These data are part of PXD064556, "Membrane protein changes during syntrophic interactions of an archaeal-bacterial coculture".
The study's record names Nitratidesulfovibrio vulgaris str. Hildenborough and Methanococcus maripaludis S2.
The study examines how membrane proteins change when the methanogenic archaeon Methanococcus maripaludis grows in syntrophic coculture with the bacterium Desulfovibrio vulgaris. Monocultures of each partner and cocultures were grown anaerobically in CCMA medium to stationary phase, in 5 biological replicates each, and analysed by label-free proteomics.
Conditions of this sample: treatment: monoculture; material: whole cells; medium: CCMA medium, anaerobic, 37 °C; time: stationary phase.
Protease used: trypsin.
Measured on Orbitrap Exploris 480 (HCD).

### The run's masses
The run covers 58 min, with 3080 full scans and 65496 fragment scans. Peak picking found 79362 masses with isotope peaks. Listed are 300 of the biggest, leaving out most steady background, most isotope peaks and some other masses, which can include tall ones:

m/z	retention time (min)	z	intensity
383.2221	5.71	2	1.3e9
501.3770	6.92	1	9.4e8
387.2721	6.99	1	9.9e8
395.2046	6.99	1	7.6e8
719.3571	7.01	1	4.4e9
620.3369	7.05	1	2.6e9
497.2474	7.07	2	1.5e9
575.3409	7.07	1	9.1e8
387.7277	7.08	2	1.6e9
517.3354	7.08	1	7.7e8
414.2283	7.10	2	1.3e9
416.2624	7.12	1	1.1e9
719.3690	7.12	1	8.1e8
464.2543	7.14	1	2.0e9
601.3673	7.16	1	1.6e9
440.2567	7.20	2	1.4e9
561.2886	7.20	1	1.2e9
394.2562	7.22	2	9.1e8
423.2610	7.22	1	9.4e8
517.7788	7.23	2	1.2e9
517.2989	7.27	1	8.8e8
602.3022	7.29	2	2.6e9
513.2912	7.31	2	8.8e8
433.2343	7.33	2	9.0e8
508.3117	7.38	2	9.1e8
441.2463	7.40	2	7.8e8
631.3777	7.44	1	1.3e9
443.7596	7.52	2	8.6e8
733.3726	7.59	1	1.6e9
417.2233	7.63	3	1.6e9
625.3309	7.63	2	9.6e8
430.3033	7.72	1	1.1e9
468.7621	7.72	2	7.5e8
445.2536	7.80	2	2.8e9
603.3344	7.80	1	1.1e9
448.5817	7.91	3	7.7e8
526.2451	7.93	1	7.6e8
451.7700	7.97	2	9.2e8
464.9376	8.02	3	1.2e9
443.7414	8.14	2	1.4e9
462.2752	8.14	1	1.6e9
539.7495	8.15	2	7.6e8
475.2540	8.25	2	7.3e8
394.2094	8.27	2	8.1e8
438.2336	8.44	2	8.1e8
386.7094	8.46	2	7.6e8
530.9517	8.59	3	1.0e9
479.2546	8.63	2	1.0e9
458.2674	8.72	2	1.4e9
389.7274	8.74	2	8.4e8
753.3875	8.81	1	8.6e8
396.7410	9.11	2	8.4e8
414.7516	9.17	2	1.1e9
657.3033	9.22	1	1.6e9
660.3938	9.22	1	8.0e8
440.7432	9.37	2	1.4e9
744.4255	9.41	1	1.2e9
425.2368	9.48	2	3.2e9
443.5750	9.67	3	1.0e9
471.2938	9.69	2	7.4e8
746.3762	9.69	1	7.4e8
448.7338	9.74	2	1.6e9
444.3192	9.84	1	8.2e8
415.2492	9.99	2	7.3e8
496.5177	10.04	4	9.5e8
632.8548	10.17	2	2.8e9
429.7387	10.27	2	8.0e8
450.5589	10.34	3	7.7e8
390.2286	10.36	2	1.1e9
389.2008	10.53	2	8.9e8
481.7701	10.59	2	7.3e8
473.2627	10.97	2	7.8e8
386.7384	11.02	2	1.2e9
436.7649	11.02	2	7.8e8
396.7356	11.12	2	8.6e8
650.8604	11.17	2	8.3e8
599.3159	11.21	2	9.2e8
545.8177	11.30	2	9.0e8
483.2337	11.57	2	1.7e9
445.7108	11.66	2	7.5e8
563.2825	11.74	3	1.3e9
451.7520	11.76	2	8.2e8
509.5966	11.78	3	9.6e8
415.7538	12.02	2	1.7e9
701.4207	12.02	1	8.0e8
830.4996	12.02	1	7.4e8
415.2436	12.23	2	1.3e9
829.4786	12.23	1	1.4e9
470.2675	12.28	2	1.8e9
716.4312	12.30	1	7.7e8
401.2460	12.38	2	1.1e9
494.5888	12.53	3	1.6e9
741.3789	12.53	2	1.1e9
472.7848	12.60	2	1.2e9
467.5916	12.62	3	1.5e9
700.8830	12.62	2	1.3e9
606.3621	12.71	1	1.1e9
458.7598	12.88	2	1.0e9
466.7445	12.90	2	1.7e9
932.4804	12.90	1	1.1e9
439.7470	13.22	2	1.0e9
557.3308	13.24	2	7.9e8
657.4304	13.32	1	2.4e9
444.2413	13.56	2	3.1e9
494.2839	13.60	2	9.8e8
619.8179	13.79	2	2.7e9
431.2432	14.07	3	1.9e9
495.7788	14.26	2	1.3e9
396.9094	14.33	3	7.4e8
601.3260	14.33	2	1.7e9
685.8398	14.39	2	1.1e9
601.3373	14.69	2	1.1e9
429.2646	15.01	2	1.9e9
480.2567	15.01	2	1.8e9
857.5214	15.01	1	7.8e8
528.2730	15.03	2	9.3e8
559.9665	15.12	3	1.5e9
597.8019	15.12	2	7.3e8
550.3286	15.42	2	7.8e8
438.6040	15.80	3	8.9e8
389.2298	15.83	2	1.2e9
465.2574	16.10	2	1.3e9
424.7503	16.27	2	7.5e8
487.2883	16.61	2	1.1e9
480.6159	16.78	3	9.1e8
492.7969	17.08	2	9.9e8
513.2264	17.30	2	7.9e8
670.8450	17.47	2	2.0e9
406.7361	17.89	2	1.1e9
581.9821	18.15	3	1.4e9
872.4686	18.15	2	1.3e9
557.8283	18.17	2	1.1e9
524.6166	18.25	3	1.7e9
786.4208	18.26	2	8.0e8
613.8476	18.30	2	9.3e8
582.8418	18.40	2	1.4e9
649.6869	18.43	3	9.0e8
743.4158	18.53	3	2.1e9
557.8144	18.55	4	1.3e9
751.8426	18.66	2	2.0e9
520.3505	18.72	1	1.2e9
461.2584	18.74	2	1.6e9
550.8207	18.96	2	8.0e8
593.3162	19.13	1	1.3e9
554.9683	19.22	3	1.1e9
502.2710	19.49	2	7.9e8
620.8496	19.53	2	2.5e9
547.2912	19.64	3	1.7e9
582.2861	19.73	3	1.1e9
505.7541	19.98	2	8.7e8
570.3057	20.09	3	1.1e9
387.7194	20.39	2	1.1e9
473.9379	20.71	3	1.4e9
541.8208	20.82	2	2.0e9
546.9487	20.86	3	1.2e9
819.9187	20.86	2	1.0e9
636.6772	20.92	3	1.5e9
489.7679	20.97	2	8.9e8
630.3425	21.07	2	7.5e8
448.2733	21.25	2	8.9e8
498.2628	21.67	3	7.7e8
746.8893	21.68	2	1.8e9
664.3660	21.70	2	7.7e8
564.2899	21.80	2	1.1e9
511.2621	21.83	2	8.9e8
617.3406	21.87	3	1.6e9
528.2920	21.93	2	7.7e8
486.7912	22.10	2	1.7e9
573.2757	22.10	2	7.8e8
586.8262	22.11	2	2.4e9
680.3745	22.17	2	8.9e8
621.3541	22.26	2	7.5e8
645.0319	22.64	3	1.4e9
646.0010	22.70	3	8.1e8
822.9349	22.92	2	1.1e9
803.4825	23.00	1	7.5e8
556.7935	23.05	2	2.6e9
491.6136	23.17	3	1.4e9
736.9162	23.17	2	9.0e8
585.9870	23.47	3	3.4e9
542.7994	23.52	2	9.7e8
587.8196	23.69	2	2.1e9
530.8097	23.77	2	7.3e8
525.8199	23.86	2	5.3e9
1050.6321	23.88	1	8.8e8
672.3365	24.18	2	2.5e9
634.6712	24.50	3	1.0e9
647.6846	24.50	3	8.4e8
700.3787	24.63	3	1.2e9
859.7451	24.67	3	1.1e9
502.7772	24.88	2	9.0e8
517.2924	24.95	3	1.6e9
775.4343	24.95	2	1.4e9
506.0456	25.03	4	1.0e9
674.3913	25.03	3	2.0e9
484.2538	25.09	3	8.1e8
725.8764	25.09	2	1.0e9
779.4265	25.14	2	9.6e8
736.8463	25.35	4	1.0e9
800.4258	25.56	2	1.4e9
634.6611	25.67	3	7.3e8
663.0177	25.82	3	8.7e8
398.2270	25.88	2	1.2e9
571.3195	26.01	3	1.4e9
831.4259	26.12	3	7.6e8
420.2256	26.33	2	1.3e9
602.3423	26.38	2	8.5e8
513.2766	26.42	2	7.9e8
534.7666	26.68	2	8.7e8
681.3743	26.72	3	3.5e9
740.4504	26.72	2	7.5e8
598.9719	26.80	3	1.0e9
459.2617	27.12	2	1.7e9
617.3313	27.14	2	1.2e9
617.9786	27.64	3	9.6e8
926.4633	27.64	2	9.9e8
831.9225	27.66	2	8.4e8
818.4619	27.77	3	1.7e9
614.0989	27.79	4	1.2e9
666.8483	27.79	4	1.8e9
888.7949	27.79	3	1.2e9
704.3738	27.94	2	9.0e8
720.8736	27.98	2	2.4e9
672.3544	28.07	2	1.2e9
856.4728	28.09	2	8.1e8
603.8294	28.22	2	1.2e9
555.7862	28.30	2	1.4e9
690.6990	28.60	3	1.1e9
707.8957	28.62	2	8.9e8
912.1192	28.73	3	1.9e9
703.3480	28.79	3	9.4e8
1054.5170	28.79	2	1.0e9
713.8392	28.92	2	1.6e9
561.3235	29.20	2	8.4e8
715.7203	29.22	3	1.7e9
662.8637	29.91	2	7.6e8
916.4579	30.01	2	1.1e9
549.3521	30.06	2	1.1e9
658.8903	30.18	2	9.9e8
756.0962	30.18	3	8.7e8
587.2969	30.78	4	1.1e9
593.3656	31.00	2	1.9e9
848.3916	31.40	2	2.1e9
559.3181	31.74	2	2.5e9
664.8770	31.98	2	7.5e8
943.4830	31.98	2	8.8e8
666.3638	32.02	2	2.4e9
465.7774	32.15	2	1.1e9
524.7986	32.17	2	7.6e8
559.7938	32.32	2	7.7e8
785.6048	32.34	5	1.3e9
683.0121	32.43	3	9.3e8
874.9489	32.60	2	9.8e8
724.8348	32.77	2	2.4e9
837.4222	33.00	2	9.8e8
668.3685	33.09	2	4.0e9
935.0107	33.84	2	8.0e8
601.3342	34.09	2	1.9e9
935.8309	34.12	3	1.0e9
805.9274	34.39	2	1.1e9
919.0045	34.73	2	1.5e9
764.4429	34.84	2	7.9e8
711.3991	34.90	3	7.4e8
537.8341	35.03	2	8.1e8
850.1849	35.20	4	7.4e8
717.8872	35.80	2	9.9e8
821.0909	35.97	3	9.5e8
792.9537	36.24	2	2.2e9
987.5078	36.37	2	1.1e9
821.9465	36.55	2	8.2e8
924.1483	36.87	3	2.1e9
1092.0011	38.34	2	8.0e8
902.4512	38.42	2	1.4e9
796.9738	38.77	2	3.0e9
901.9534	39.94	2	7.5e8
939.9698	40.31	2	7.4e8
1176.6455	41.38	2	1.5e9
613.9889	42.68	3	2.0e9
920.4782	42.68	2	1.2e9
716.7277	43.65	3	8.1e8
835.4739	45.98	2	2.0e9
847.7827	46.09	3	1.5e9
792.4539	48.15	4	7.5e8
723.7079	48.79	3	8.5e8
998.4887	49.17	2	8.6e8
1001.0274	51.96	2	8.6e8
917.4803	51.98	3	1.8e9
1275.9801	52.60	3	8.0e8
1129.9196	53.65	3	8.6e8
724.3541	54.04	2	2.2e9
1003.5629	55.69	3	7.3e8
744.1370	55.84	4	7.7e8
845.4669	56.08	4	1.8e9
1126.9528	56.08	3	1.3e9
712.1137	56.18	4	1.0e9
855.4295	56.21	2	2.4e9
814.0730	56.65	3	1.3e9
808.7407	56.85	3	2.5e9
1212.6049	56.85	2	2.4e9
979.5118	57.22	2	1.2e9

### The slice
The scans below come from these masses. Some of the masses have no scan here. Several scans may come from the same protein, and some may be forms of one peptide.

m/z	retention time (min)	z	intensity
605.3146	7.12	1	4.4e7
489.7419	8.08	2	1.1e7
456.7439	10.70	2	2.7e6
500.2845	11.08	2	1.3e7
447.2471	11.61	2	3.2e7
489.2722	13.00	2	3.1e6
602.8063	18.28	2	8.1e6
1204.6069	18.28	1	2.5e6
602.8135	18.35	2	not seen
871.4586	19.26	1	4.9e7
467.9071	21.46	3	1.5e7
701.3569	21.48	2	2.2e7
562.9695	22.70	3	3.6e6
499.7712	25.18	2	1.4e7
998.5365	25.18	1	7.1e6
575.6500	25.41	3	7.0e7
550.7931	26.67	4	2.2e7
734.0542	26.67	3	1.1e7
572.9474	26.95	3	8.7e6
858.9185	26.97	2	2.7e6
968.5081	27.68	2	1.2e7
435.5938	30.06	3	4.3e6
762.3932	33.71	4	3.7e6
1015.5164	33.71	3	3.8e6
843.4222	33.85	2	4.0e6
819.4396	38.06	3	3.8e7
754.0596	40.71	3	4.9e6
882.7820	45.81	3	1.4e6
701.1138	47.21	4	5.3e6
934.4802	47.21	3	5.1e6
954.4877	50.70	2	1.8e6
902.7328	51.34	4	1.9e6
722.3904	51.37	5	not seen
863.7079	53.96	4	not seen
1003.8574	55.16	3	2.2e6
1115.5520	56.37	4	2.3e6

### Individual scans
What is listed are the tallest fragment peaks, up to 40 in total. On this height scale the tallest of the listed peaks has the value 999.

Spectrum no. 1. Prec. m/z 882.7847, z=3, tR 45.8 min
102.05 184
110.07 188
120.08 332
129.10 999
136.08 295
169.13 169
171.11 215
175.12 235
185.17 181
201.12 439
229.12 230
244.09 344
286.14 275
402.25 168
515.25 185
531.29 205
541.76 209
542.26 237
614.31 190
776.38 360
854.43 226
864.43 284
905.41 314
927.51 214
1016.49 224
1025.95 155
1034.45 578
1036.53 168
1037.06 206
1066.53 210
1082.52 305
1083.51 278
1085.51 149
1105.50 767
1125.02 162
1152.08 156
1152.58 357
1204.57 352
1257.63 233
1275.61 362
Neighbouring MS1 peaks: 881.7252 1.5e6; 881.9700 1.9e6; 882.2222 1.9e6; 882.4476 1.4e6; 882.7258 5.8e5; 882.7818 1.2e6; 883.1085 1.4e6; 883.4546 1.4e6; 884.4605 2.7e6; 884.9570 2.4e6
Peak labels: 102.05 immonium E; 171.11 int. AV; 175.12 y1; 201.12 int. VT; 229.12 int. EV; 244.09 b3; 402.25 y3; 515.25 b6; 531.29 y4; 614.31 b7; 776.38 y6; 905.41 y7; 1016.49 y18^2+; 1034.45 y8; 1105.50 y9; 1152.08 y21^2+; 1152.58 y21^2+ isotope; 1204.57 y10; 1257.63 b13; 1275.61 y11
Ranking:
  GGEVTAVDLSEKALAVAEENMELNR as its M+1 isotope, 0.99
Protein: Methyltransferase related protein (MMP1307, Q6LXP2)

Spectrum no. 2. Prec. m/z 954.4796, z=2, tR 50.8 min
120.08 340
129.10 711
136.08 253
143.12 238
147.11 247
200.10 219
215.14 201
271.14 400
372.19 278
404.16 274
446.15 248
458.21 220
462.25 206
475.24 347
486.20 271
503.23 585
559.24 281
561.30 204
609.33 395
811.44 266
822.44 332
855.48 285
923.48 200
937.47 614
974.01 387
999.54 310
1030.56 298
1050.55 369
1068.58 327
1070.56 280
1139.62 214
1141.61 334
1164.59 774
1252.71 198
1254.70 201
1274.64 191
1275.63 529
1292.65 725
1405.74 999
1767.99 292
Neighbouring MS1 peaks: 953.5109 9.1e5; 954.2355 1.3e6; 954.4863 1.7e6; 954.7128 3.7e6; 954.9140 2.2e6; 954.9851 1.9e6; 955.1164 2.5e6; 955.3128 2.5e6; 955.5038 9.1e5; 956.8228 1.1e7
Peak labels: 120.08 immonium F; 129.10 y1-H2O; 147.11 y1; 372.19 int. GTNV; 404.16 b4; 462.25 y4; 475.24 a5; 486.20 b5-NH3; 503.23 b5; 609.33 y5; 822.44 y7; 937.47 y8; 1050.55 y9; 1164.59 y10; 1274.64 y11-H2O; 1275.63 y11-NH3; 1292.65 y11; 1405.74 y12
Ranking:
  MGTNVIQNIDNVFDSLK, 0.99
Protein: Phosphate transport system regulatory protein-related (MMP1199, Q6LXZ4)

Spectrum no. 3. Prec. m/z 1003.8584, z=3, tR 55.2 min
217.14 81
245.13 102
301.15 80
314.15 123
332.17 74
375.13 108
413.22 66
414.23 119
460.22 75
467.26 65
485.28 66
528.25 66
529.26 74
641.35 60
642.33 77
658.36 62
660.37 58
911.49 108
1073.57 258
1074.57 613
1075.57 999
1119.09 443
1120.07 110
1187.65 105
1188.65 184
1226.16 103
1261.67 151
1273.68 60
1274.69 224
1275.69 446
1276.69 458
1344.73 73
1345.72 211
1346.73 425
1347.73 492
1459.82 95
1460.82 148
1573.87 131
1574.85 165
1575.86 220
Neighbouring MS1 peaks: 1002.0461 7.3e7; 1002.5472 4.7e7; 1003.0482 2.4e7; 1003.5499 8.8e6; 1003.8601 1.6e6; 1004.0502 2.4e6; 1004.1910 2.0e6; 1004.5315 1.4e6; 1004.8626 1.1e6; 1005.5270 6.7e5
Peak labels: no ion series assigned
Ranking: unassigned

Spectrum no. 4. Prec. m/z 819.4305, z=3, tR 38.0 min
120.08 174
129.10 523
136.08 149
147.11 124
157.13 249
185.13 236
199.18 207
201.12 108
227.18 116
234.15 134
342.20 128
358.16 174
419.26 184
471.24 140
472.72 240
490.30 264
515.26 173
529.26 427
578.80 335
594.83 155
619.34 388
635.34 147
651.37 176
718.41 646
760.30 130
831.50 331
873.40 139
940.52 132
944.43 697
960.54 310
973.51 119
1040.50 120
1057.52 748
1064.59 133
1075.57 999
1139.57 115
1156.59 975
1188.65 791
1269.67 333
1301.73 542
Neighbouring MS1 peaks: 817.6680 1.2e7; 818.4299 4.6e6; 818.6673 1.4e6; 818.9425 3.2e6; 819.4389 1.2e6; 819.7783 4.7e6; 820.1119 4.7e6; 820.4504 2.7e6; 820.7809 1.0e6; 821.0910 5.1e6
Peak labels: no ion series assigned
Ranking: no peptide assigned

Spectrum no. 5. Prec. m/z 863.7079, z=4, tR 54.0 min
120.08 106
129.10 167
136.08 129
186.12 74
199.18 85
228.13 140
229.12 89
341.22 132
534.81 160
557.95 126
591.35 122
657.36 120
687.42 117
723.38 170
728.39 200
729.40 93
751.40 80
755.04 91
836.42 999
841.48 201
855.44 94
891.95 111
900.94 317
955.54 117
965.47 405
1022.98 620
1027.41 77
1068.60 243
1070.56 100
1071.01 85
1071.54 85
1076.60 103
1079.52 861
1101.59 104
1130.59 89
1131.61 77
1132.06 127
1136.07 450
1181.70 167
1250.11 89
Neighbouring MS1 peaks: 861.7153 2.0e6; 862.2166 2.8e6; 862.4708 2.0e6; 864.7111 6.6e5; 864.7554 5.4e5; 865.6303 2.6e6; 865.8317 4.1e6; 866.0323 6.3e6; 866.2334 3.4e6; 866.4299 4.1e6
Peak labels: 186.12 b2; 228.13 int. IN; 229.12 int. LD; 341.22 int. IIN; 534.81 b11^2+; 557.95 y15^3+; 591.35 b12^2+; 657.36 b7; 687.42 y6; 723.38 y13^2+; 728.39 b8; 836.42 y15^2+; 841.48 b9; 891.95 y16-H2O^2+; 900.94 y16^2+; 965.47 y17^2+; 1022.98 y18^2+; 1068.60 b11; 1071.01 y19-NH3^2+; 1079.52 y19^2+; 1101.59 y10; 1136.07 y20^2+; 1181.70 b12
Ranking:
  GKDATLAAIINIILDEEPETQDDIADRLGVSR, 0.90
Protein: Phosphate transport system regulatory protein-related (MMP1199, Q6LXZ4)

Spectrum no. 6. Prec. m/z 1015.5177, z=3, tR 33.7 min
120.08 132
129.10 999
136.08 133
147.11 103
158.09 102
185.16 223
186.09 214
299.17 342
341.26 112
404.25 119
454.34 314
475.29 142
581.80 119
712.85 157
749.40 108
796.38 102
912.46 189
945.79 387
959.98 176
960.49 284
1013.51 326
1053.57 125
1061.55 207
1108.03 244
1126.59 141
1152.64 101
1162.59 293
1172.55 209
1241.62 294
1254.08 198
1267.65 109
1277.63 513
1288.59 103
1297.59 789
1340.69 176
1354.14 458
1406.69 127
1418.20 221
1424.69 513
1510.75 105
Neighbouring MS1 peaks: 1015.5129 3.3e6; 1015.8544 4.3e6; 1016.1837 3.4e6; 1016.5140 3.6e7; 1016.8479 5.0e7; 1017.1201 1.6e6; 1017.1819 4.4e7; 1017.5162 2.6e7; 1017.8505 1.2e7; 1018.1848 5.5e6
Peak labels: 120.08 immonium F; 129.10 y1-H2O; 136.08 immonium Y; 147.11 y1; 158.09 a2; 186.09 b2; 299.17 b3; 749.40 y7; 796.38 b14^2+; 912.46 y8; 959.98 b17^2+; 1013.51 y9; 1126.59 y10; 1241.62 y11; 1340.69 y12
Ranking:
  NAIVNKDDFSKTEEIVDITYNGNFVAK, 0.90
Protein: Methyltransferase related protein (MMP1307, Q6LXP2)
Probable co-eluting peptide: LVKISYEGYVDENLFDTTNEELAKEK/3 at m/z 1016.51, with 341.26 b3; 404.25 y3; 454.34 b4; 475.29 y4; 1053.57 b9; 1061.55 y9; 1162.59 y10; 1267.65 b11; 1277.63 y11; 1424.69 y12; 1510.75 b13

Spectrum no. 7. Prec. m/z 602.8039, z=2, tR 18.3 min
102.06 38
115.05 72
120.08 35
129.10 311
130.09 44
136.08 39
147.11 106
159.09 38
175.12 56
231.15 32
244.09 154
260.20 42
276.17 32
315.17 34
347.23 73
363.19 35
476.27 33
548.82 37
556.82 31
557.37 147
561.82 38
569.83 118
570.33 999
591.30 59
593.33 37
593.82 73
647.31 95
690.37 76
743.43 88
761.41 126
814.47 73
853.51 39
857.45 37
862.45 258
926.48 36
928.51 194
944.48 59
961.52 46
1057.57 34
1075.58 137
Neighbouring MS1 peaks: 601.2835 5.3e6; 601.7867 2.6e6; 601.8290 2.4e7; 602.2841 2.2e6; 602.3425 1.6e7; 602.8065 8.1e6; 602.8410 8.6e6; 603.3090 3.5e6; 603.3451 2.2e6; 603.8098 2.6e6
Peak labels: 102.06 immonium E; 115.05 b2; 129.10 y1-H2O; 130.09 y1-NH3; 147.11 y1; 244.09 b3; 363.19 y3; 476.27 y4; 591.30 y5; 690.37 y6; 761.41 y7; 862.45 y8; 961.52 y9
Ranking:
  GGEVTAVDLSEK, 0.90
Protein: Methyltransferase related protein (MMP1307, Q6LXP2)

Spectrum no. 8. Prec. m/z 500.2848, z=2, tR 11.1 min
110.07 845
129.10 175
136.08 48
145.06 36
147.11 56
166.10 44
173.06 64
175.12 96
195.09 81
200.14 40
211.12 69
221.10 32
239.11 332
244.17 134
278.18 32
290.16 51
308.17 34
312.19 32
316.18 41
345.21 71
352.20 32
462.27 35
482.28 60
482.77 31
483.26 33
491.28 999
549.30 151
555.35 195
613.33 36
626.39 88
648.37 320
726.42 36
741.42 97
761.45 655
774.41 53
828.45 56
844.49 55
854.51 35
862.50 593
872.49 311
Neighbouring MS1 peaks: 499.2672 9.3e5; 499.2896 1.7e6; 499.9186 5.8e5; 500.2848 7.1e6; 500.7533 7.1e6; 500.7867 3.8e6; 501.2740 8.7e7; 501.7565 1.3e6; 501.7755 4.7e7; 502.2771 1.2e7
Peak labels: 110.07 immonium H; 175.12 y1; 211.12 a2; 221.10 b2-H2O; 239.11 b2; 316.18 y6-NH3^2+; 352.20 b3; 462.27 y4; 491.28 precursor-H2O^2+; 549.30 y5; 648.37 y6; 761.45 y7; 844.49 y8-H2O; 862.50 y8
Ranking:
  HTIVSSSLR, 0.50
  HTIVSSSIR, 0.50
Mass alone cannot separate the I and L versions.
Protein: Methyltransferase related protein (MMP1307, Q6LXP2)

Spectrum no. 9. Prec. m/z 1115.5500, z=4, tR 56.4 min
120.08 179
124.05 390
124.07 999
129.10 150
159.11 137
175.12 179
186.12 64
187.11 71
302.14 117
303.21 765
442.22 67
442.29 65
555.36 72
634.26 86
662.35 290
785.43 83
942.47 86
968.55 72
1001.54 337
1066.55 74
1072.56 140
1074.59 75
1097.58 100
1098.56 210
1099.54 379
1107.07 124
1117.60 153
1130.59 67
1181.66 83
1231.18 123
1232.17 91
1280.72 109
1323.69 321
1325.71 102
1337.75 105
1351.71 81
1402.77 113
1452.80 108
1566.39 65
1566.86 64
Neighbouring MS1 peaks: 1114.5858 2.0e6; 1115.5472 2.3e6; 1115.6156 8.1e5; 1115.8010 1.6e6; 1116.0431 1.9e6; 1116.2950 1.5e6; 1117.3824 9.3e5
Peak labels: no ion series assigned
Ranking: unassigned

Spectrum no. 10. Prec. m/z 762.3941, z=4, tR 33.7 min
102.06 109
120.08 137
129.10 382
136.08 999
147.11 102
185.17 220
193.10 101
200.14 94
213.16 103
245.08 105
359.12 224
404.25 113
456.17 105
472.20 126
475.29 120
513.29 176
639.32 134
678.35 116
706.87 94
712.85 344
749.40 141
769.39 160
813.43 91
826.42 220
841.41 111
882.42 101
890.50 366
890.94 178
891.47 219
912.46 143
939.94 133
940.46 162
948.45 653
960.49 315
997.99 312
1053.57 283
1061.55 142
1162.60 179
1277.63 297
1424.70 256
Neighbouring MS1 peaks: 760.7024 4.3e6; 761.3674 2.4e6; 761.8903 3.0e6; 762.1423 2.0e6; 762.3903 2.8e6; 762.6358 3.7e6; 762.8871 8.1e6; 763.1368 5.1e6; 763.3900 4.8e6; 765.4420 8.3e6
Peak labels: 102.06 immonium E; 120.08 immonium F; 129.10 y1-H2O; 136.08 immonium Y; 147.11 y1; 200.14 y2-H2O; 749.40 y7; 912.46 y8
Ranking:
  NAIVNKDDFSKTEEIVDITYNGNFVAK as its M+2 isotope, 0.55
  another sequence or form, 0.45
Protein: Methyltransferase related protein (MMP1307, Q6LXP2), if the peptide is right

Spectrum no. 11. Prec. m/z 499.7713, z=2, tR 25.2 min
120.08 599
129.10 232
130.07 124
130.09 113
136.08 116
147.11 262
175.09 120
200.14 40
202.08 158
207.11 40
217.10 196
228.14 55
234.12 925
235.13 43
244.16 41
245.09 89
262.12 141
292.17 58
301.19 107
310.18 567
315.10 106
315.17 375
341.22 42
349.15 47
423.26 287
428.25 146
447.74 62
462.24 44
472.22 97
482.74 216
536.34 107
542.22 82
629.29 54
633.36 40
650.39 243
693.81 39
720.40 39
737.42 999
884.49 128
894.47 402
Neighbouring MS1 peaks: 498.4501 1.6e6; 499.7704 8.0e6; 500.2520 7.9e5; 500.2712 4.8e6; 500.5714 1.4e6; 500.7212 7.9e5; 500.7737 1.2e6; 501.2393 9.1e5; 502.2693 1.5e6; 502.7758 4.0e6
Peak labels: 120.08 immonium F; 129.10 y1-H2O; 130.09 y1-NH3; 136.08 immonium Y; 147.11 y1; 200.14 int. NI-CO; 202.08 int. SN; 228.14 int. NI; 234.12 a2; 245.09 b2-NH3; 262.12 b2; 292.17 y2-H2O; 310.18 y2; 315.17 int. SNI; 341.22 int. NII; 349.15 b3; 423.26 y3; 428.25 int. SNII; 462.24 int. FSNI; 536.34 y4; 633.36 y5-NH3; 650.39 y5; 720.40 y6-NH3; 737.42 y6; 884.49 y7
Ranking:
  NFSNIIYK, 0.99
Protein: Methyltransferase related protein (MMP1307, Q6LXP2)

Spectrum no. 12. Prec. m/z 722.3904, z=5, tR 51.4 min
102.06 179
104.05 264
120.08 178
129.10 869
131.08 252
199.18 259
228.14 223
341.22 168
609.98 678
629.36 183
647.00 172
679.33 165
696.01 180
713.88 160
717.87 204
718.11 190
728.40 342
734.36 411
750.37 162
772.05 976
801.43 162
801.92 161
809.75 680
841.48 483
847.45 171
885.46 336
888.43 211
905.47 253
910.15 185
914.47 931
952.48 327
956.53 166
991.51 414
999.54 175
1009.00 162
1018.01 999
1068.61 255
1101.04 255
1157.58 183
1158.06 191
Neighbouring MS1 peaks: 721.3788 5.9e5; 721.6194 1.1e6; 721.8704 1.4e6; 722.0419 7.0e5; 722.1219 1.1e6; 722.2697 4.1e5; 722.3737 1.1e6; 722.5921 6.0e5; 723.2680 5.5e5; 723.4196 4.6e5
Compared with scan 5, this peptide measures about 156.11 Da heavier. Shared peaks include scan 5's b8, b9 and b11. Moved by the same mass, divided by the ion's charge: scan 5's y13^2+ to 801.43 (y14^2+ here), y15^2+ to 914.47 (y16^2+ here), y15^3+ to 609.98 (y16^3+ here), y18^2+ to 1101.04 (y19^2+ here), y19^2+ to 1157.58 (y20^2+ here).
Peak labels: 102.06 immonium E; 228.14 int. IN; 341.22 int. IIN; 609.98 y16^3+; 629.36 y11^2+; 696.01 y18^3+; 728.40 b8; 734.36 y19^3+; 772.05 y20^3+; 801.43 y14^2+; 809.75 y21^3+; 841.48 b9; 847.45 y22^3+; 885.46 y23^3+; 905.47 y16-H2O^2+; 914.47 y16^2+; 1068.61 b11; 1101.04 y19^2+; 1157.58 y20^2+
Ranking:
  GKDATLAAIINIILDEEPETQDDIADRLGVSRR, 0.90
Protein: Phosphate transport system regulatory protein-related (MMP1199, Q6LXZ4)

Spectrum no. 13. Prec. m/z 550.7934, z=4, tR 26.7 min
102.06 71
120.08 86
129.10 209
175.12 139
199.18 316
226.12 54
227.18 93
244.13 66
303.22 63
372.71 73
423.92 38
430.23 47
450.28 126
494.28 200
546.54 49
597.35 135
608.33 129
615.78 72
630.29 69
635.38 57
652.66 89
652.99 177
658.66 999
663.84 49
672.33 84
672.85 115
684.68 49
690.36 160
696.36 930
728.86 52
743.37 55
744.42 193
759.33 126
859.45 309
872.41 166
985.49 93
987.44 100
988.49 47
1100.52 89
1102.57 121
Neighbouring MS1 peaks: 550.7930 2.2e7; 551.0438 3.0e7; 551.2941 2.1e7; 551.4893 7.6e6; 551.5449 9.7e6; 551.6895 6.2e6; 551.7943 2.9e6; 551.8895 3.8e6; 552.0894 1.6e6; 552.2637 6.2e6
Peak labels: 102.06 immonium E; 120.08 immonium F; 175.12 y1; 199.18 a2; 227.18 b2; 244.13 int. DK; 303.22 y2; 372.71 y5^2+; 430.23 y6^2+; 450.28 y3; 494.28 y7^2+; 546.54 precursor-NH3^4+; 597.35 y4; 608.33 y9^2+; 658.66 y15^3+; 696.36 y16^3+; 728.86 b12^2+; 744.42 y5; 859.45 y6; 985.49 b8; 1102.57 y8
Ranking:
  ILTRENEEIDKDFFFKR, 0.99
Protein: Methyltransferase related protein (MMP1307, Q6LXP2)

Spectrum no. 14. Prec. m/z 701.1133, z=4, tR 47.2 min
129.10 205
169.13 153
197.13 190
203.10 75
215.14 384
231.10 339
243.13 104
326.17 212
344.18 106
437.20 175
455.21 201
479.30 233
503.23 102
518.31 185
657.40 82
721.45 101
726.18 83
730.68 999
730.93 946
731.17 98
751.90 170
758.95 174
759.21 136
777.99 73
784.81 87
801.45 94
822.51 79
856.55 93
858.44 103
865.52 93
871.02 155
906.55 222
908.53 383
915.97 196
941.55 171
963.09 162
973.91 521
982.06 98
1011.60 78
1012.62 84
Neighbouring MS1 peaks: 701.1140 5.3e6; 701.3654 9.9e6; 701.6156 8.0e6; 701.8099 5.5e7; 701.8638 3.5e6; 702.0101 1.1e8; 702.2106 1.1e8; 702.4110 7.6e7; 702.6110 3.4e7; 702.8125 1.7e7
Peak labels: 129.10 y1-H2O; 503.23 b5; 751.90 y13^2+; 858.44 y15^2+; 915.97 y16^2+
Ranking:
  MGTNVIQNIDNVFDSLKTHDLDIAK, 0.60
  another sequence or form, 0.40
Protein: Phosphate transport system regulatory protein-related (MMP1199, Q6LXZ4), if the peptide is right

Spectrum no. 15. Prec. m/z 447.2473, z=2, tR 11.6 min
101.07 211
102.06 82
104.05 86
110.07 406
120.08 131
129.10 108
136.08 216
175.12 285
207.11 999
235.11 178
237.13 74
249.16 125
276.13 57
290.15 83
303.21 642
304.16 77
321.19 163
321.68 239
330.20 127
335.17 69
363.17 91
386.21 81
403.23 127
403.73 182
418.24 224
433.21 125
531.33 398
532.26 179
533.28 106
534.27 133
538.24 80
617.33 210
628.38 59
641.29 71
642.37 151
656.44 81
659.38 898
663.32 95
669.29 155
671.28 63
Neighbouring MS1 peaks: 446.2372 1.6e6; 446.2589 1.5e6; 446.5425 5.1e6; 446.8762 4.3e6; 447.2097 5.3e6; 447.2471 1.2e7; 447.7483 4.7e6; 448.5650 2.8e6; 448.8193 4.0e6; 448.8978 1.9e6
Peak labels: 101.07 immonium Q; 120.08 immonium F; 175.12 y1; 207.11 a2; 235.11 b2; 276.13 int. FQ; 303.21 y2; 321.19 y5-H2O^2+; 321.68 y5-NH3^2+; 330.20 y5^2+; 335.17 a3; 363.17 b3; 403.73 y6^2+; 418.24 y3; 531.33 y4; 659.38 y5
Ranking:
  SFQIDKR, 0.99
Protein: Methyltransferase related protein (MMP1307, Q6LXP2)

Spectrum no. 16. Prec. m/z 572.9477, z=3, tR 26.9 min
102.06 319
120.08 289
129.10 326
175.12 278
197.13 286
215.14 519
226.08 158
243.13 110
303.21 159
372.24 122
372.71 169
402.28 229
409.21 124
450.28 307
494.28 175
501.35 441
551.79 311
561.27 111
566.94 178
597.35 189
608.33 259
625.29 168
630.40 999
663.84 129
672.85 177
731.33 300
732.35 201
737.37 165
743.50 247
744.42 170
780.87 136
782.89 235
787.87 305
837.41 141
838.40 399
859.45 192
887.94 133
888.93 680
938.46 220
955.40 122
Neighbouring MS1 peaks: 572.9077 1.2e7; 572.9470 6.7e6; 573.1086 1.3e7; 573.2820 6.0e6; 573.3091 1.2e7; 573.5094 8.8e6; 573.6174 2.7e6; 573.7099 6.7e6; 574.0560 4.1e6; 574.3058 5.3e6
Relative to scan 13, this peptide measures about 483.32 Da lighter. Shared peaks include scan 13's y2, y3, y4, y5, y5^2+, y6, y7^2+ and y9^2+.
Peak labels: 102.06 a1; 120.08 immonium F; 175.12 y1; 226.08 b2-H2O; 303.21 y2; 372.71 y5^2+; 450.28 y3; 494.28 y7^2+; 551.79 y8^2+; 566.94 precursor-H2O^3+; 597.35 y4; 608.33 y9^2+; 663.84 y10-H2O^2+; 672.85 y10^2+; 737.37 y11^2+; 744.42 y5; 859.45 y6; 955.40 b8-H2O
Ranking:
  ENEEIDKDFFFKR, 0.99
Protein: Methyltransferase related protein (MMP1307, Q6LXP2)

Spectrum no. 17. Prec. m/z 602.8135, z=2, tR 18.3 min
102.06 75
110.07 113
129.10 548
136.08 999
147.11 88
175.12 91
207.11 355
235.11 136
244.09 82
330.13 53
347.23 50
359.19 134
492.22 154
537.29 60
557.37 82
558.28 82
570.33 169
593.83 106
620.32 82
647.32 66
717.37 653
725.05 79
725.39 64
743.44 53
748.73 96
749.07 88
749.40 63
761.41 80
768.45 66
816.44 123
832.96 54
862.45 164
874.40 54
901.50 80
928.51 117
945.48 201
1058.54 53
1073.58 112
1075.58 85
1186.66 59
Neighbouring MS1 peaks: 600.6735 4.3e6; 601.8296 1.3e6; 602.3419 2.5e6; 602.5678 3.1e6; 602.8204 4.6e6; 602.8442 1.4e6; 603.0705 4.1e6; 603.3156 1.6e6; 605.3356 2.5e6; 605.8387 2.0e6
Same precursor as scan 7 and at about the same time. The peaks in common include scan 7's b3, y1, y7 and y8.
Peak labels: 102.06 immonium E; 129.10 y1-H2O; 147.11 y1; 244.09 b3; 761.41 y7; 862.45 y8
Ranking:
  GGEVTAVDLSEK, 0.90
Protein: Methyltransferase related protein (MMP1307, Q6LXP2)

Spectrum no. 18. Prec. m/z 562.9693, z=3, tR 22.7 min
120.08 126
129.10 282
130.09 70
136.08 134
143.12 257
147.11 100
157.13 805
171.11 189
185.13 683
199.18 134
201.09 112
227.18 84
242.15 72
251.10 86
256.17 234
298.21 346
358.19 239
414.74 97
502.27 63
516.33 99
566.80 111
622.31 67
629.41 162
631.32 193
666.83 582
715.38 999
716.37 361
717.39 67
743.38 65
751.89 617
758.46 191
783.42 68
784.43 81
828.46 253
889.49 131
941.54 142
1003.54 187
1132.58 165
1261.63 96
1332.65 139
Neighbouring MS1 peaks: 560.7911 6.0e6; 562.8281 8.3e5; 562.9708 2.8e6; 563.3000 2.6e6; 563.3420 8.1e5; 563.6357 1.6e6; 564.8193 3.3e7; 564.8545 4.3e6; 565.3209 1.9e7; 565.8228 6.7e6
Peak labels: 129.10 y1-H2O; 130.09 y1-NH3; 143.12 int. AV-CO; 147.11 y1; 157.13 a2; 171.11 int. AV; 185.13 b2; 201.09 int. AE; 242.15 int. AVA; 256.17 b3; 502.27 y8^2+; 516.33 y4; 566.80 y9^2+; 622.31 y10-H2O^2+; 629.41 y5; 631.32 y10^2+; 666.83 y11^2+; 716.37 y12^2+; 743.38 y13-NH3^2+; 751.89 y13^2+; 758.46 y6; 889.49 y7; 1003.54 y8; 1132.58 y9; 1261.63 y10; 1332.65 y11
Ranking:
  ALAVAEENMELNRVK, 0.99
Protein: Methyltransferase related protein (MMP1307, Q6LXP2)

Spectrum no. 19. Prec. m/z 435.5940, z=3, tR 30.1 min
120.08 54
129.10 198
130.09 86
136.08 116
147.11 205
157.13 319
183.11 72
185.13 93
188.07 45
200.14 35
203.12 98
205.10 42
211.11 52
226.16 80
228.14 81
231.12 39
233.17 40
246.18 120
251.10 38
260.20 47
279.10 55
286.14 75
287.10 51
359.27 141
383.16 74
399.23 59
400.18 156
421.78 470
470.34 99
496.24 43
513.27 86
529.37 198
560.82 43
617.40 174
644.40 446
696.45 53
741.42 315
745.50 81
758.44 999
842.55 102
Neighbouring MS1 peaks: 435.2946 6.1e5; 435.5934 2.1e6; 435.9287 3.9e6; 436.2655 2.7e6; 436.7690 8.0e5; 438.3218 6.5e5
Peak labels: 120.08 immonium F; 129.10 y1-H2O; 130.09 y1-NH3; 136.08 immonium Y; 147.11 y1; 157.13 a2; 185.13 b2; 260.20 y2; 421.78 y7^2+; 470.34 y4; 560.82 y9^2+; 617.40 y5; 745.50 y6; 842.55 y7
Ranking:
  ALYDPKFPLIK, 0.99
Protein: Methyltransferase related protein (MMP1307, Q6LXP2)

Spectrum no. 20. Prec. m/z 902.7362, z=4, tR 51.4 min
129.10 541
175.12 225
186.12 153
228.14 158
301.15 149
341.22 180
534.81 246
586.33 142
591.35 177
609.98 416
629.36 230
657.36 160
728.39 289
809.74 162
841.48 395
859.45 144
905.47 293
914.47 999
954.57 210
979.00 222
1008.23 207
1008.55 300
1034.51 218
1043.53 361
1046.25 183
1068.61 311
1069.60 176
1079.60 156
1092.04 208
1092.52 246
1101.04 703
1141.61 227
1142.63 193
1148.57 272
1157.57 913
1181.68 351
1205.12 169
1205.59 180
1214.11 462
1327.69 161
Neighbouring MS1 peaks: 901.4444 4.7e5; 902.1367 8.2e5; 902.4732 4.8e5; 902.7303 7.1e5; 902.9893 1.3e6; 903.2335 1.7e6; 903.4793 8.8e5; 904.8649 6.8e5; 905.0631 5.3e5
The same neutral mass as scan 12, at another charge and at about the same time. Recurring here: that scan's b9, b11, y11^2+, y16^2+, y16^3+, y19^2+, y20^2+ and y21^3+.
Peak labels: 175.12 y1; 186.12 b2; 228.14 int. IN; 301.15 b3; 341.22 int. IIN; 534.81 b11^2+; 586.33 b6; 591.35 b12^2+; 609.98 y16^3+; 629.36 y11^2+; 657.36 b7; 728.39 b8; 809.74 y21^3+; 841.48 b9; 905.47 y16-H2O^2+; 914.47 y16^2+; 954.57 b10; 979.00 y17^2+; 1034.51 y18-H2O^2+; 1043.53 y18^2+; 1068.61 b11; 1092.04 y19-H2O^2+; 1092.52 y19-NH3^2+; 1101.04 y19^2+; 1141.61 y31^3+; 1148.57 y20-H2O^2+; 1157.57 y20^2+; 1181.68 b12; 1205.12 y21-H2O^2+; 1205.59 y21-NH3^2+; 1214.11 y21^2+; 1327.69 y23^2+
Ranking:
  GKDATLAAIINIILDEEPETQDDIADRLGVSRR, 0.99
Protein: Phosphate transport system regulatory protein-related (MMP1199, Q6LXZ4)

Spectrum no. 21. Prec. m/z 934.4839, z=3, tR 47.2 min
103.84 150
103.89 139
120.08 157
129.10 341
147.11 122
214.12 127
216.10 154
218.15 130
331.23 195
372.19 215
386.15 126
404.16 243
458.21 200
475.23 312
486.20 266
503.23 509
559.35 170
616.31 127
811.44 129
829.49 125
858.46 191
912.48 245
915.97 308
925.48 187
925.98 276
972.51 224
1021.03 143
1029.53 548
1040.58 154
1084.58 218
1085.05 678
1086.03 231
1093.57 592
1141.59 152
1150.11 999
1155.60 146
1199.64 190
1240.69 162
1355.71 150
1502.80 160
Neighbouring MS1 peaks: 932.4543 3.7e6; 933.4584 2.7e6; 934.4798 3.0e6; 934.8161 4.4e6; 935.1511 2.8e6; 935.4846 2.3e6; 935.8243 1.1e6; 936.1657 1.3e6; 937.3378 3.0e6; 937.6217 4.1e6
Compared with scan 2, this peptide measures about 893.49 Da heavier. Shared peaks include scan 2's b4, b5 and y1. Moved by the same mass: that scan's y4 to 1355.71 (y12 here), y5 to 1502.80 (y13 here).
Peak labels: 120.08 immonium F; 129.10 y1-H2O; 147.11 y1; 214.12 int. NV; 216.10 int. TN; 218.15 y2; 331.23 y3; 372.19 int. GTNV; 386.15 b4-H2O; 404.16 b4; 475.23 a5; 486.20 b5-NH3; 503.23 b5; 559.35 y5; 616.31 b6; 811.44 y7; 858.46 y15^2+; 912.48 y8; 915.97 y16^2+; 972.51 y17^2+; 1021.03 y18-NH3^2+; 1029.53 y18^2+; 1040.58 y9; 1084.58 y19-H2O^2+; 1085.05 y19-NH3^2+; 1093.57 y19^2+; 1141.59 y20-NH3^2+; 1150.11 y20^2+; 1199.64 y21^2+; 1240.69 y11; 1355.71 y12; 1502.80 y13
Ranking:
  MGTNVIQNIDNVFDSLKTHDLDIAK, 0.99
Protein: Phosphate transport system regulatory protein-related (MMP1199, Q6LXZ4)

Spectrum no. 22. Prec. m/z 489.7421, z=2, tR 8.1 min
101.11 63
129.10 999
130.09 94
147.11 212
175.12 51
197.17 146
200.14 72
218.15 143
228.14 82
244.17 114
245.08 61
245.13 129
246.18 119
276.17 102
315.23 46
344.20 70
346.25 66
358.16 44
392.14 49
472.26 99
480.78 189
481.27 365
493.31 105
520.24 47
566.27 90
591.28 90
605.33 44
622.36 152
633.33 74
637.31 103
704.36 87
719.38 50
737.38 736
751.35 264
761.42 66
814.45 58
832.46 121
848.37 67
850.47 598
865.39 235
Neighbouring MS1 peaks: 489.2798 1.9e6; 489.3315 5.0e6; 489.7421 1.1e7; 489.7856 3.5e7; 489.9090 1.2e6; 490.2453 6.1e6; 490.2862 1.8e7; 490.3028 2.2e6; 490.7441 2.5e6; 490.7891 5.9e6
Peak labels: 175.12 y1; 200.14 a2; 228.14 b2; 566.27 y4; 637.31 y5; 751.35 y6; 848.37 y7-NH3; 865.39 y7
Ranking:
  INNANNYR, 0.99
Protein: Methyltransferase related protein (MMP1307, Q6LXP2)
Probable co-eluting peptide: KIDEFKAK/2 at m/z 489.79, with 147.11 y1; 218.15 y2; 346.25 y3; 493.31 y4; 622.36 y5; 633.33 b5; 737.38 y6; 761.42 b6; 832.46 b7; 850.47 y7

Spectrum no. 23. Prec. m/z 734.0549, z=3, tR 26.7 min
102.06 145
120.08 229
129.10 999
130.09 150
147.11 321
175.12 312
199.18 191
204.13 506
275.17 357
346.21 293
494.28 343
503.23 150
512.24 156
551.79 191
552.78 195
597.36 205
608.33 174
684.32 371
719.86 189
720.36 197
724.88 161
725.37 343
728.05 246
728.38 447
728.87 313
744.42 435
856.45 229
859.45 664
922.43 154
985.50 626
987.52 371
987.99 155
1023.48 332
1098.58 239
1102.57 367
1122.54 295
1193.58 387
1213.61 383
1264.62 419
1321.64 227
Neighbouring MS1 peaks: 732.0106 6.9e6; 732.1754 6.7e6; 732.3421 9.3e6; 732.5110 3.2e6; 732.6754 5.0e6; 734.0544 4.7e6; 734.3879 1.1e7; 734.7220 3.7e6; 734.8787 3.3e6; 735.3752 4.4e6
The same neutral mass as scan 13, at another charge and at about the same time. The peaks in common include scan 13's b8, b12^2+, y1, y5, y6, y7^2+, y8 and y9^2+.
Peak labels: 102.06 immonium E; 120.08 immonium F; 175.12 y1; 199.18 a2; 494.28 y7^2+; 551.79 y8^2+; 608.33 y9^2+; 719.86 b12-H2O^2+; 720.36 b12-NH3^2+; 728.05 precursor-H2O^3+; 728.38 precursor-NH3^3+; 728.87 b12^2+; 744.42 y5; 856.45 b7; 859.45 y6; 985.50 b8; 1098.58 b9; 1102.57 y8; 1213.61 b10
Ranking:
  ILTRENEEIDKDFFFKR, 0.99
Protein: Methyltransferase related protein (MMP1307, Q6LXP2)

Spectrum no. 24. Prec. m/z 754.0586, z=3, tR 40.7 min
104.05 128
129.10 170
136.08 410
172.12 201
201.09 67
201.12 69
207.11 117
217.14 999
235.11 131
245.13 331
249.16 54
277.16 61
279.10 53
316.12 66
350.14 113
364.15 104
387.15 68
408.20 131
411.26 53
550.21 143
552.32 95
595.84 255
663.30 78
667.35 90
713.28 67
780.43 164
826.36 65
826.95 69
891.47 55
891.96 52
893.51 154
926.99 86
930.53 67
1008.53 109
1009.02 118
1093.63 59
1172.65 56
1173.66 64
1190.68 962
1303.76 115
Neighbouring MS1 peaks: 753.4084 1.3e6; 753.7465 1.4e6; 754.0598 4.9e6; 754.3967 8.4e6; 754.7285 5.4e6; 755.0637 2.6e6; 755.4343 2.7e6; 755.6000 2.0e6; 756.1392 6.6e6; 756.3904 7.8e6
Peak labels: 104.05 immonium M; 129.10 y1-H2O; 136.08 immonium Y; 201.09 int. AE; 201.12 int. SI; 207.11 int. YA-CO; 217.14 a2; 235.11 int. YA; 245.13 b2; 249.16 int. IY-CO; 277.16 int. IY; 279.10 int. DY; 316.12 int. EAD; 350.14 int. ADY; 364.15 int. YAE; 387.15 int. AEAD; 408.20 b3; 411.26 int. LPSI; 552.32 y4; 595.84 y10^2+; 667.35 y5; 780.43 y6; 826.95 y14^2+; 891.47 y15^2+; 893.51 y7; 926.99 y16^2+; 1008.53 y17^2+; 1093.63 y9; 1173.66 y10-NH3; 1190.68 y10; 1303.76 y11
Ranking:
  MIYAEADYLPSIILDKYNK, 0.99
Protein: Methyltransferase related protein (MMP1307, Q6LXP2)

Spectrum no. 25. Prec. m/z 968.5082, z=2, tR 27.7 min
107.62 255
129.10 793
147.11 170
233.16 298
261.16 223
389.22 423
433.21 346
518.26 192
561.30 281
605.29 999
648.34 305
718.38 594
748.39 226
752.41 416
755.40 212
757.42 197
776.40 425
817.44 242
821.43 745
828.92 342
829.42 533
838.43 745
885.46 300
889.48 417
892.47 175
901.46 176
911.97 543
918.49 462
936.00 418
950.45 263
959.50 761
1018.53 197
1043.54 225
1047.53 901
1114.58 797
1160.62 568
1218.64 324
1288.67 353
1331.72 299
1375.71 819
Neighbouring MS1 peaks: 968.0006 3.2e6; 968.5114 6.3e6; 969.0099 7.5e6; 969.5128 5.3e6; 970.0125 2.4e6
Peak labels: 129.10 y1-H2O; 147.11 y1; 233.16 a2; 261.16 b2; 389.22 y4; 433.21 b4; 518.26 y5; 561.30 b5; 605.29 y6; 648.34 b6; 718.38 y7; 752.41 y14^2+; 776.40 b7; 817.44 y8; 829.42 y16-H2O^2+; 838.43 y16^2+; 889.48 b8; 901.46 y9-NH3; 911.97 y17^2+; 918.49 y9; 959.50 precursor-H2O^2+; 1018.53 b9; 1047.53 y10; 1160.62 y11; 1218.64 b11; 1288.67 y12; 1331.72 b12; 1375.71 y13
Ranking:
  IFGDKSQIETVISEGNAK, 0.99
Protein: Methyltransferase related protein (MMP1307, Q6LXP2)

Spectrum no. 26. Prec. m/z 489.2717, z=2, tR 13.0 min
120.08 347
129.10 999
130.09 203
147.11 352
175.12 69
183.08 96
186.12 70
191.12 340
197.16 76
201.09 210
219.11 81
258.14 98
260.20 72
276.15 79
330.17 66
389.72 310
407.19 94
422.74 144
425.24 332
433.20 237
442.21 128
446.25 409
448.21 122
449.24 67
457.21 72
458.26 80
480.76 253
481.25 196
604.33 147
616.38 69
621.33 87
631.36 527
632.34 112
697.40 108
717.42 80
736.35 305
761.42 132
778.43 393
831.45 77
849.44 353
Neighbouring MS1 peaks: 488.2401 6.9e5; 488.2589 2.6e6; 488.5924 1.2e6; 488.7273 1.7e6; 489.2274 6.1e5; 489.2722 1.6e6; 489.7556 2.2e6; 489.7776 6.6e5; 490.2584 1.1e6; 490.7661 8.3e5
Peak labels: 129.10 y1-H2O; 130.09 y1-NH3; 147.11 y1; 258.14 y2-H2O; 276.15 y2; 330.17 int. LDT; 407.19 y3; 458.26 b4; 480.76 precursor-NH3^2+; 621.33 y5; 736.35 y6; 849.44 y7
Ranking:
  KLDTIMEK, 0.99
Protein: Phosphate transport system regulatory protein-related (MMP1199, Q6LXZ4)

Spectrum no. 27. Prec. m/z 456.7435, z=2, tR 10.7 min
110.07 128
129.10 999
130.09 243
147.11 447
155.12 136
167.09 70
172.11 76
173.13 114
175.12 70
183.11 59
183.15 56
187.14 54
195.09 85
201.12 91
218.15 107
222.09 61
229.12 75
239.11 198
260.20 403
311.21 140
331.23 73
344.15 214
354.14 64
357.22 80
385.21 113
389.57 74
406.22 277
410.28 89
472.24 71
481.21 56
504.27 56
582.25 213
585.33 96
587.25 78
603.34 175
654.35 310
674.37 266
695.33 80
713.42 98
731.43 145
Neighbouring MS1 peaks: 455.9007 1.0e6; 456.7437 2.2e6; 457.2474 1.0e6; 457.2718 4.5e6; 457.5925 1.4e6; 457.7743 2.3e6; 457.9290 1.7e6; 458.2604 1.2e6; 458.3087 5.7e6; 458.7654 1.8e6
Against scan 21, this peptide measures about 1888.96 Da lighter. Recurring here: that scan's y1, y2 and y3.
Peak labels: 110.07 immonium H; 129.10 y1-H2O; 130.09 y1-NH3; 147.11 y1; 201.12 y2-NH3; 218.15 y2; 239.11 b2; 331.23 y3; 344.15 int. DLD; 354.14 b3; 406.22 y7^2+; 582.25 b5; 674.37 y6; 695.33 b6
Ranking:
  THDLDIAK, 0.99
Protein: Phosphate transport system regulatory protein-related (MMP1199, Q6LXZ4)

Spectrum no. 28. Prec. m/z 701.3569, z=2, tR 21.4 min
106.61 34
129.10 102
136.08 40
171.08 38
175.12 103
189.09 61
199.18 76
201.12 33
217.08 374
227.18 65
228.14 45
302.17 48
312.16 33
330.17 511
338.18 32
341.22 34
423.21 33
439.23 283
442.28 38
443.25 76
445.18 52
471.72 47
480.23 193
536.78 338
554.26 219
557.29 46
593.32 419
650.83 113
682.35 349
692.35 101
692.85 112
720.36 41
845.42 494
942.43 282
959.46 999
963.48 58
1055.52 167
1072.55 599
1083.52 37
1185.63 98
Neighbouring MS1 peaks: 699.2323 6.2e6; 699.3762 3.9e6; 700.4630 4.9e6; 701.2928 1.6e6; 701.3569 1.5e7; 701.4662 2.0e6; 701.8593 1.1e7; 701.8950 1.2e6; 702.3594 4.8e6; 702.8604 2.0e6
Peak labels: 136.08 immonium Y; 175.12 y1; 189.09 a2; 199.18 int. IL-CO; 217.08 b2; 227.18 int. IL; 228.14 int. LN; 302.17 a3; 312.16 b3-H2O; 330.17 b3; 338.18 y2; 341.22 int. ILN; 423.21 y6^2+; 439.23 y3; 443.25 b4; 471.72 y7-NH3^2+; 480.23 y7^2+; 536.78 y8^2+; 554.26 y4; 557.29 b5; 593.32 y9^2+; 650.83 y10^2+; 682.35 y5; 692.35 precursor-H2O^2+; 692.85 precursor-NH3^2+; 720.36 b6; 845.42 y6; 942.43 y7-NH3; 959.46 y7; 963.48 b8; 1055.52 y8-NH3; 1072.55 y8; 1185.63 y9
Ranking:
  TDILNYKDTYR, 0.99
Protein: Methyltransferase related protein (MMP1307, Q6LXP2)

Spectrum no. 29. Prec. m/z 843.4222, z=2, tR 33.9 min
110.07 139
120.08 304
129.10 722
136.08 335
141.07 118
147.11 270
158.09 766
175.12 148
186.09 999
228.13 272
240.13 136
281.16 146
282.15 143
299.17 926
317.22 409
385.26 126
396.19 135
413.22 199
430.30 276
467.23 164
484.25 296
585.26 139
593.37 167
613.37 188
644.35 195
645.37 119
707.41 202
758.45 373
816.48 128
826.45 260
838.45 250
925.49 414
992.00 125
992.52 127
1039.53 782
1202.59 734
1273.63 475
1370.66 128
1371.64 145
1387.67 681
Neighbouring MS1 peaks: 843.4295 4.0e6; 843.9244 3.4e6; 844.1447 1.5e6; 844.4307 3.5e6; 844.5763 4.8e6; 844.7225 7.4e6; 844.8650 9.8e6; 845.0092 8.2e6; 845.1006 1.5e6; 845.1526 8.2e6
Peak labels: 129.10 y1-H2O; 136.08 immonium Y; 147.11 y1; 158.09 a2; 186.09 b2; 228.13 int. LN; 281.16 b3-H2O; 282.15 b3-NH3; 299.17 b3; 317.22 y3; 396.19 b4-NH3; 413.22 b4; 430.30 y4; 467.23 b5-NH3; 484.25 b5; 593.37 y5; 707.41 y6; 838.45 y7; 925.49 y8; 1039.53 y9; 1202.59 y10; 1273.63 y11; 1387.67 y12
Ranking:
  NALNAYNSMNYLGLK, 0.99
Protein: Methyltransferase related protein (MMP1307, Q6LXP2)

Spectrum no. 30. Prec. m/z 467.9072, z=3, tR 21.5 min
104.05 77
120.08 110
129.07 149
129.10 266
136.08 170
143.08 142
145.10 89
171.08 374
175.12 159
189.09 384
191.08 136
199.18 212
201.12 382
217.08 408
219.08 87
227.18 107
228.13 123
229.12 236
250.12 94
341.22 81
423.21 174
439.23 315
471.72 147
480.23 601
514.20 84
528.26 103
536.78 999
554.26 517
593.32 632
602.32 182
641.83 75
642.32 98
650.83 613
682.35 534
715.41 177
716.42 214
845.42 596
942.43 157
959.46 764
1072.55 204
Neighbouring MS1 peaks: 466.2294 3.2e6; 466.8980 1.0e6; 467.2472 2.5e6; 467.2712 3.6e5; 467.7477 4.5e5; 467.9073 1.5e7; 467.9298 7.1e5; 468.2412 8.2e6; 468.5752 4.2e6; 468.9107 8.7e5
Same neutral mass as scan 28, in a different charge state and at about the same time. Recurring here: that scan's y6, y6^2+, y7, y7^2+, y8, y8^2+, y9^2+ and y10^2+.
Peak labels: 136.08 immonium Y; 175.12 y1; 189.09 a2; 199.18 int. IL-CO; 201.12 int. DI-CO; 217.08 b2; 227.18 int. IL; 228.13 int. LN; 229.12 int. DI; 341.22 int. ILN; 423.21 y6^2+; 439.23 y3; 471.72 y7-NH3^2+; 480.23 y7^2+; 528.26 y8-NH3^2+; 536.78 y8^2+; 554.26 y4; 593.32 y9^2+; 641.83 y10-H2O^2+; 642.32 y10-NH3^2+; 650.83 y10^2+; 682.35 y5; 845.42 y6; 942.43 y7-NH3; 959.46 y7; 1072.55 y8
Ranking:
  TDILNYKDTYR, 0.99
Protein: Methyltransferase related protein (MMP1307, Q6LXP2)

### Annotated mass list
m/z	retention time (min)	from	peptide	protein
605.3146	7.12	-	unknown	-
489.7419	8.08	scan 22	INNANNYR	Methyltransferase related protein (Q6LXP2)
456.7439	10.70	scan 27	THDLDIAK	Phosphate transport system regulatory protein-related (Q6LXZ4)
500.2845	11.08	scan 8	HTIVSSSLR (I or L uncertain)	Methyltransferase related protein (Q6LXP2)
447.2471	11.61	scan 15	SFQIDKR	Methyltransferase related protein (Q6LXP2)
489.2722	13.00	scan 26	KLDTIMEK	Phosphate transport system regulatory protein-related (Q6LXZ4)
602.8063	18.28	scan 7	GGEVTAVDLSEK	Methyltransferase related protein (Q6LXP2)
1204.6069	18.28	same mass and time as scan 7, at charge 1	GGEVTAVDLSEK	Methyltransferase related protein (Q6LXP2)
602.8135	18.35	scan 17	GGEVTAVDLSEK	Methyltransferase related protein (Q6LXP2)
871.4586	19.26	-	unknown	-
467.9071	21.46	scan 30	TDILNYKDTYR	Methyltransferase related protein (Q6LXP2)
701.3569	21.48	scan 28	TDILNYKDTYR	Methyltransferase related protein (Q6LXP2)
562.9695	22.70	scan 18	ALAVAEENMELNRVK	Methyltransferase related protein (Q6LXP2)
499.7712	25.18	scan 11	NFSNIIYK	Methyltransferase related protein (Q6LXP2)
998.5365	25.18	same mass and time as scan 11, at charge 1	NFSNIIYK	Methyltransferase related protein (Q6LXP2)
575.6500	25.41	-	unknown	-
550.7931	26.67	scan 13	ILTRENEEIDKDFFFKR	Methyltransferase related protein (Q6LXP2)
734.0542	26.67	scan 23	ILTRENEEIDKDFFFKR	Methyltransferase related protein (Q6LXP2)
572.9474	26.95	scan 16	ENEEIDKDFFFKR	Methyltransferase related protein (Q6LXP2)
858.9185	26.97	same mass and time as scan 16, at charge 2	ENEEIDKDFFFKR	Methyltransferase related protein (Q6LXP2)
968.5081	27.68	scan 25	IFGDKSQIETVISEGNAK	Methyltransferase related protein (Q6LXP2)
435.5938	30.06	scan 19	ALYDPKFPLIK	Methyltransferase related protein (Q6LXP2)
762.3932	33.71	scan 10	NAIVNKDDFSKTEEIVDITYNGNFVAK as its M+2 isotope (uncertain)	Methyltransferase related protein (Q6LXP2), if the peptide is right
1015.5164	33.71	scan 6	NAIVNKDDFSKTEEIVDITYNGNFVAK	Methyltransferase related protein (Q6LXP2)
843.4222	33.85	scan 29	NALNAYNSMNYLGLK	Methyltransferase related protein (Q6LXP2)
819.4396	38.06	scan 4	unknown	-
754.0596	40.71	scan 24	MIYAEADYLPSIILDKYNK	Methyltransferase related protein (Q6LXP2)
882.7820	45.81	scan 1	GGEVTAVDLSEKALAVAEENMELNR as its M+1 isotope	Methyltransferase related protein (Q6LXP2)
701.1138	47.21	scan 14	MGTNVIQNIDNVFDSLKTHDLDIAK (uncertain)	Phosphate transport system regulatory protein-related (Q6LXZ4), if the peptide is right
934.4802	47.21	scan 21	MGTNVIQNIDNVFDSLKTHDLDIAK	Phosphate transport system regulatory protein-related (Q6LXZ4)
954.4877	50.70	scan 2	MGTNVIQNIDNVFDSLK	Phosphate transport system regulatory protein-related (Q6LXZ4)
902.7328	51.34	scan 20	GKDATLAAIINIILDEEPETQDDIADRLGVSRR	Phosphate transport system regulatory protein-related (Q6LXZ4)
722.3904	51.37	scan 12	GKDATLAAIINIILDEEPETQDDIADRLGVSRR	Phosphate transport system regulatory protein-related (Q6LXZ4)
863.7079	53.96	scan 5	GKDATLAAIINIILDEEPETQDDIADRLGVSR	Phosphate transport system regulatory protein-related (Q6LXZ4)
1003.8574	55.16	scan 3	unknown	-
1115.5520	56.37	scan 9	unknown	-

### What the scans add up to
- Scans 1, 6, 7, 8, 11, 13, 15, 16, 17, 18, 19, 22, 23, 24, 25, 28, 29 and 30: 15 peptides of Methyltransferase related protein (MMP1307, Q6LXP2). These scans cover residues 2-8, 15-115, 161-178, 229-255, 297-311 and 333-341 of its 380 residues. Scan 10 may belong here too.
- Scans 2, 5, 12, 20, 21, 26 and 27: 6 peptides of Phosphate transport system regulatory protein-related (MMP1199, Q6LXZ4). These scans cover residues 4-36, 85-109 and 217-224 of its 284 residues. Scan 14 may belong here too.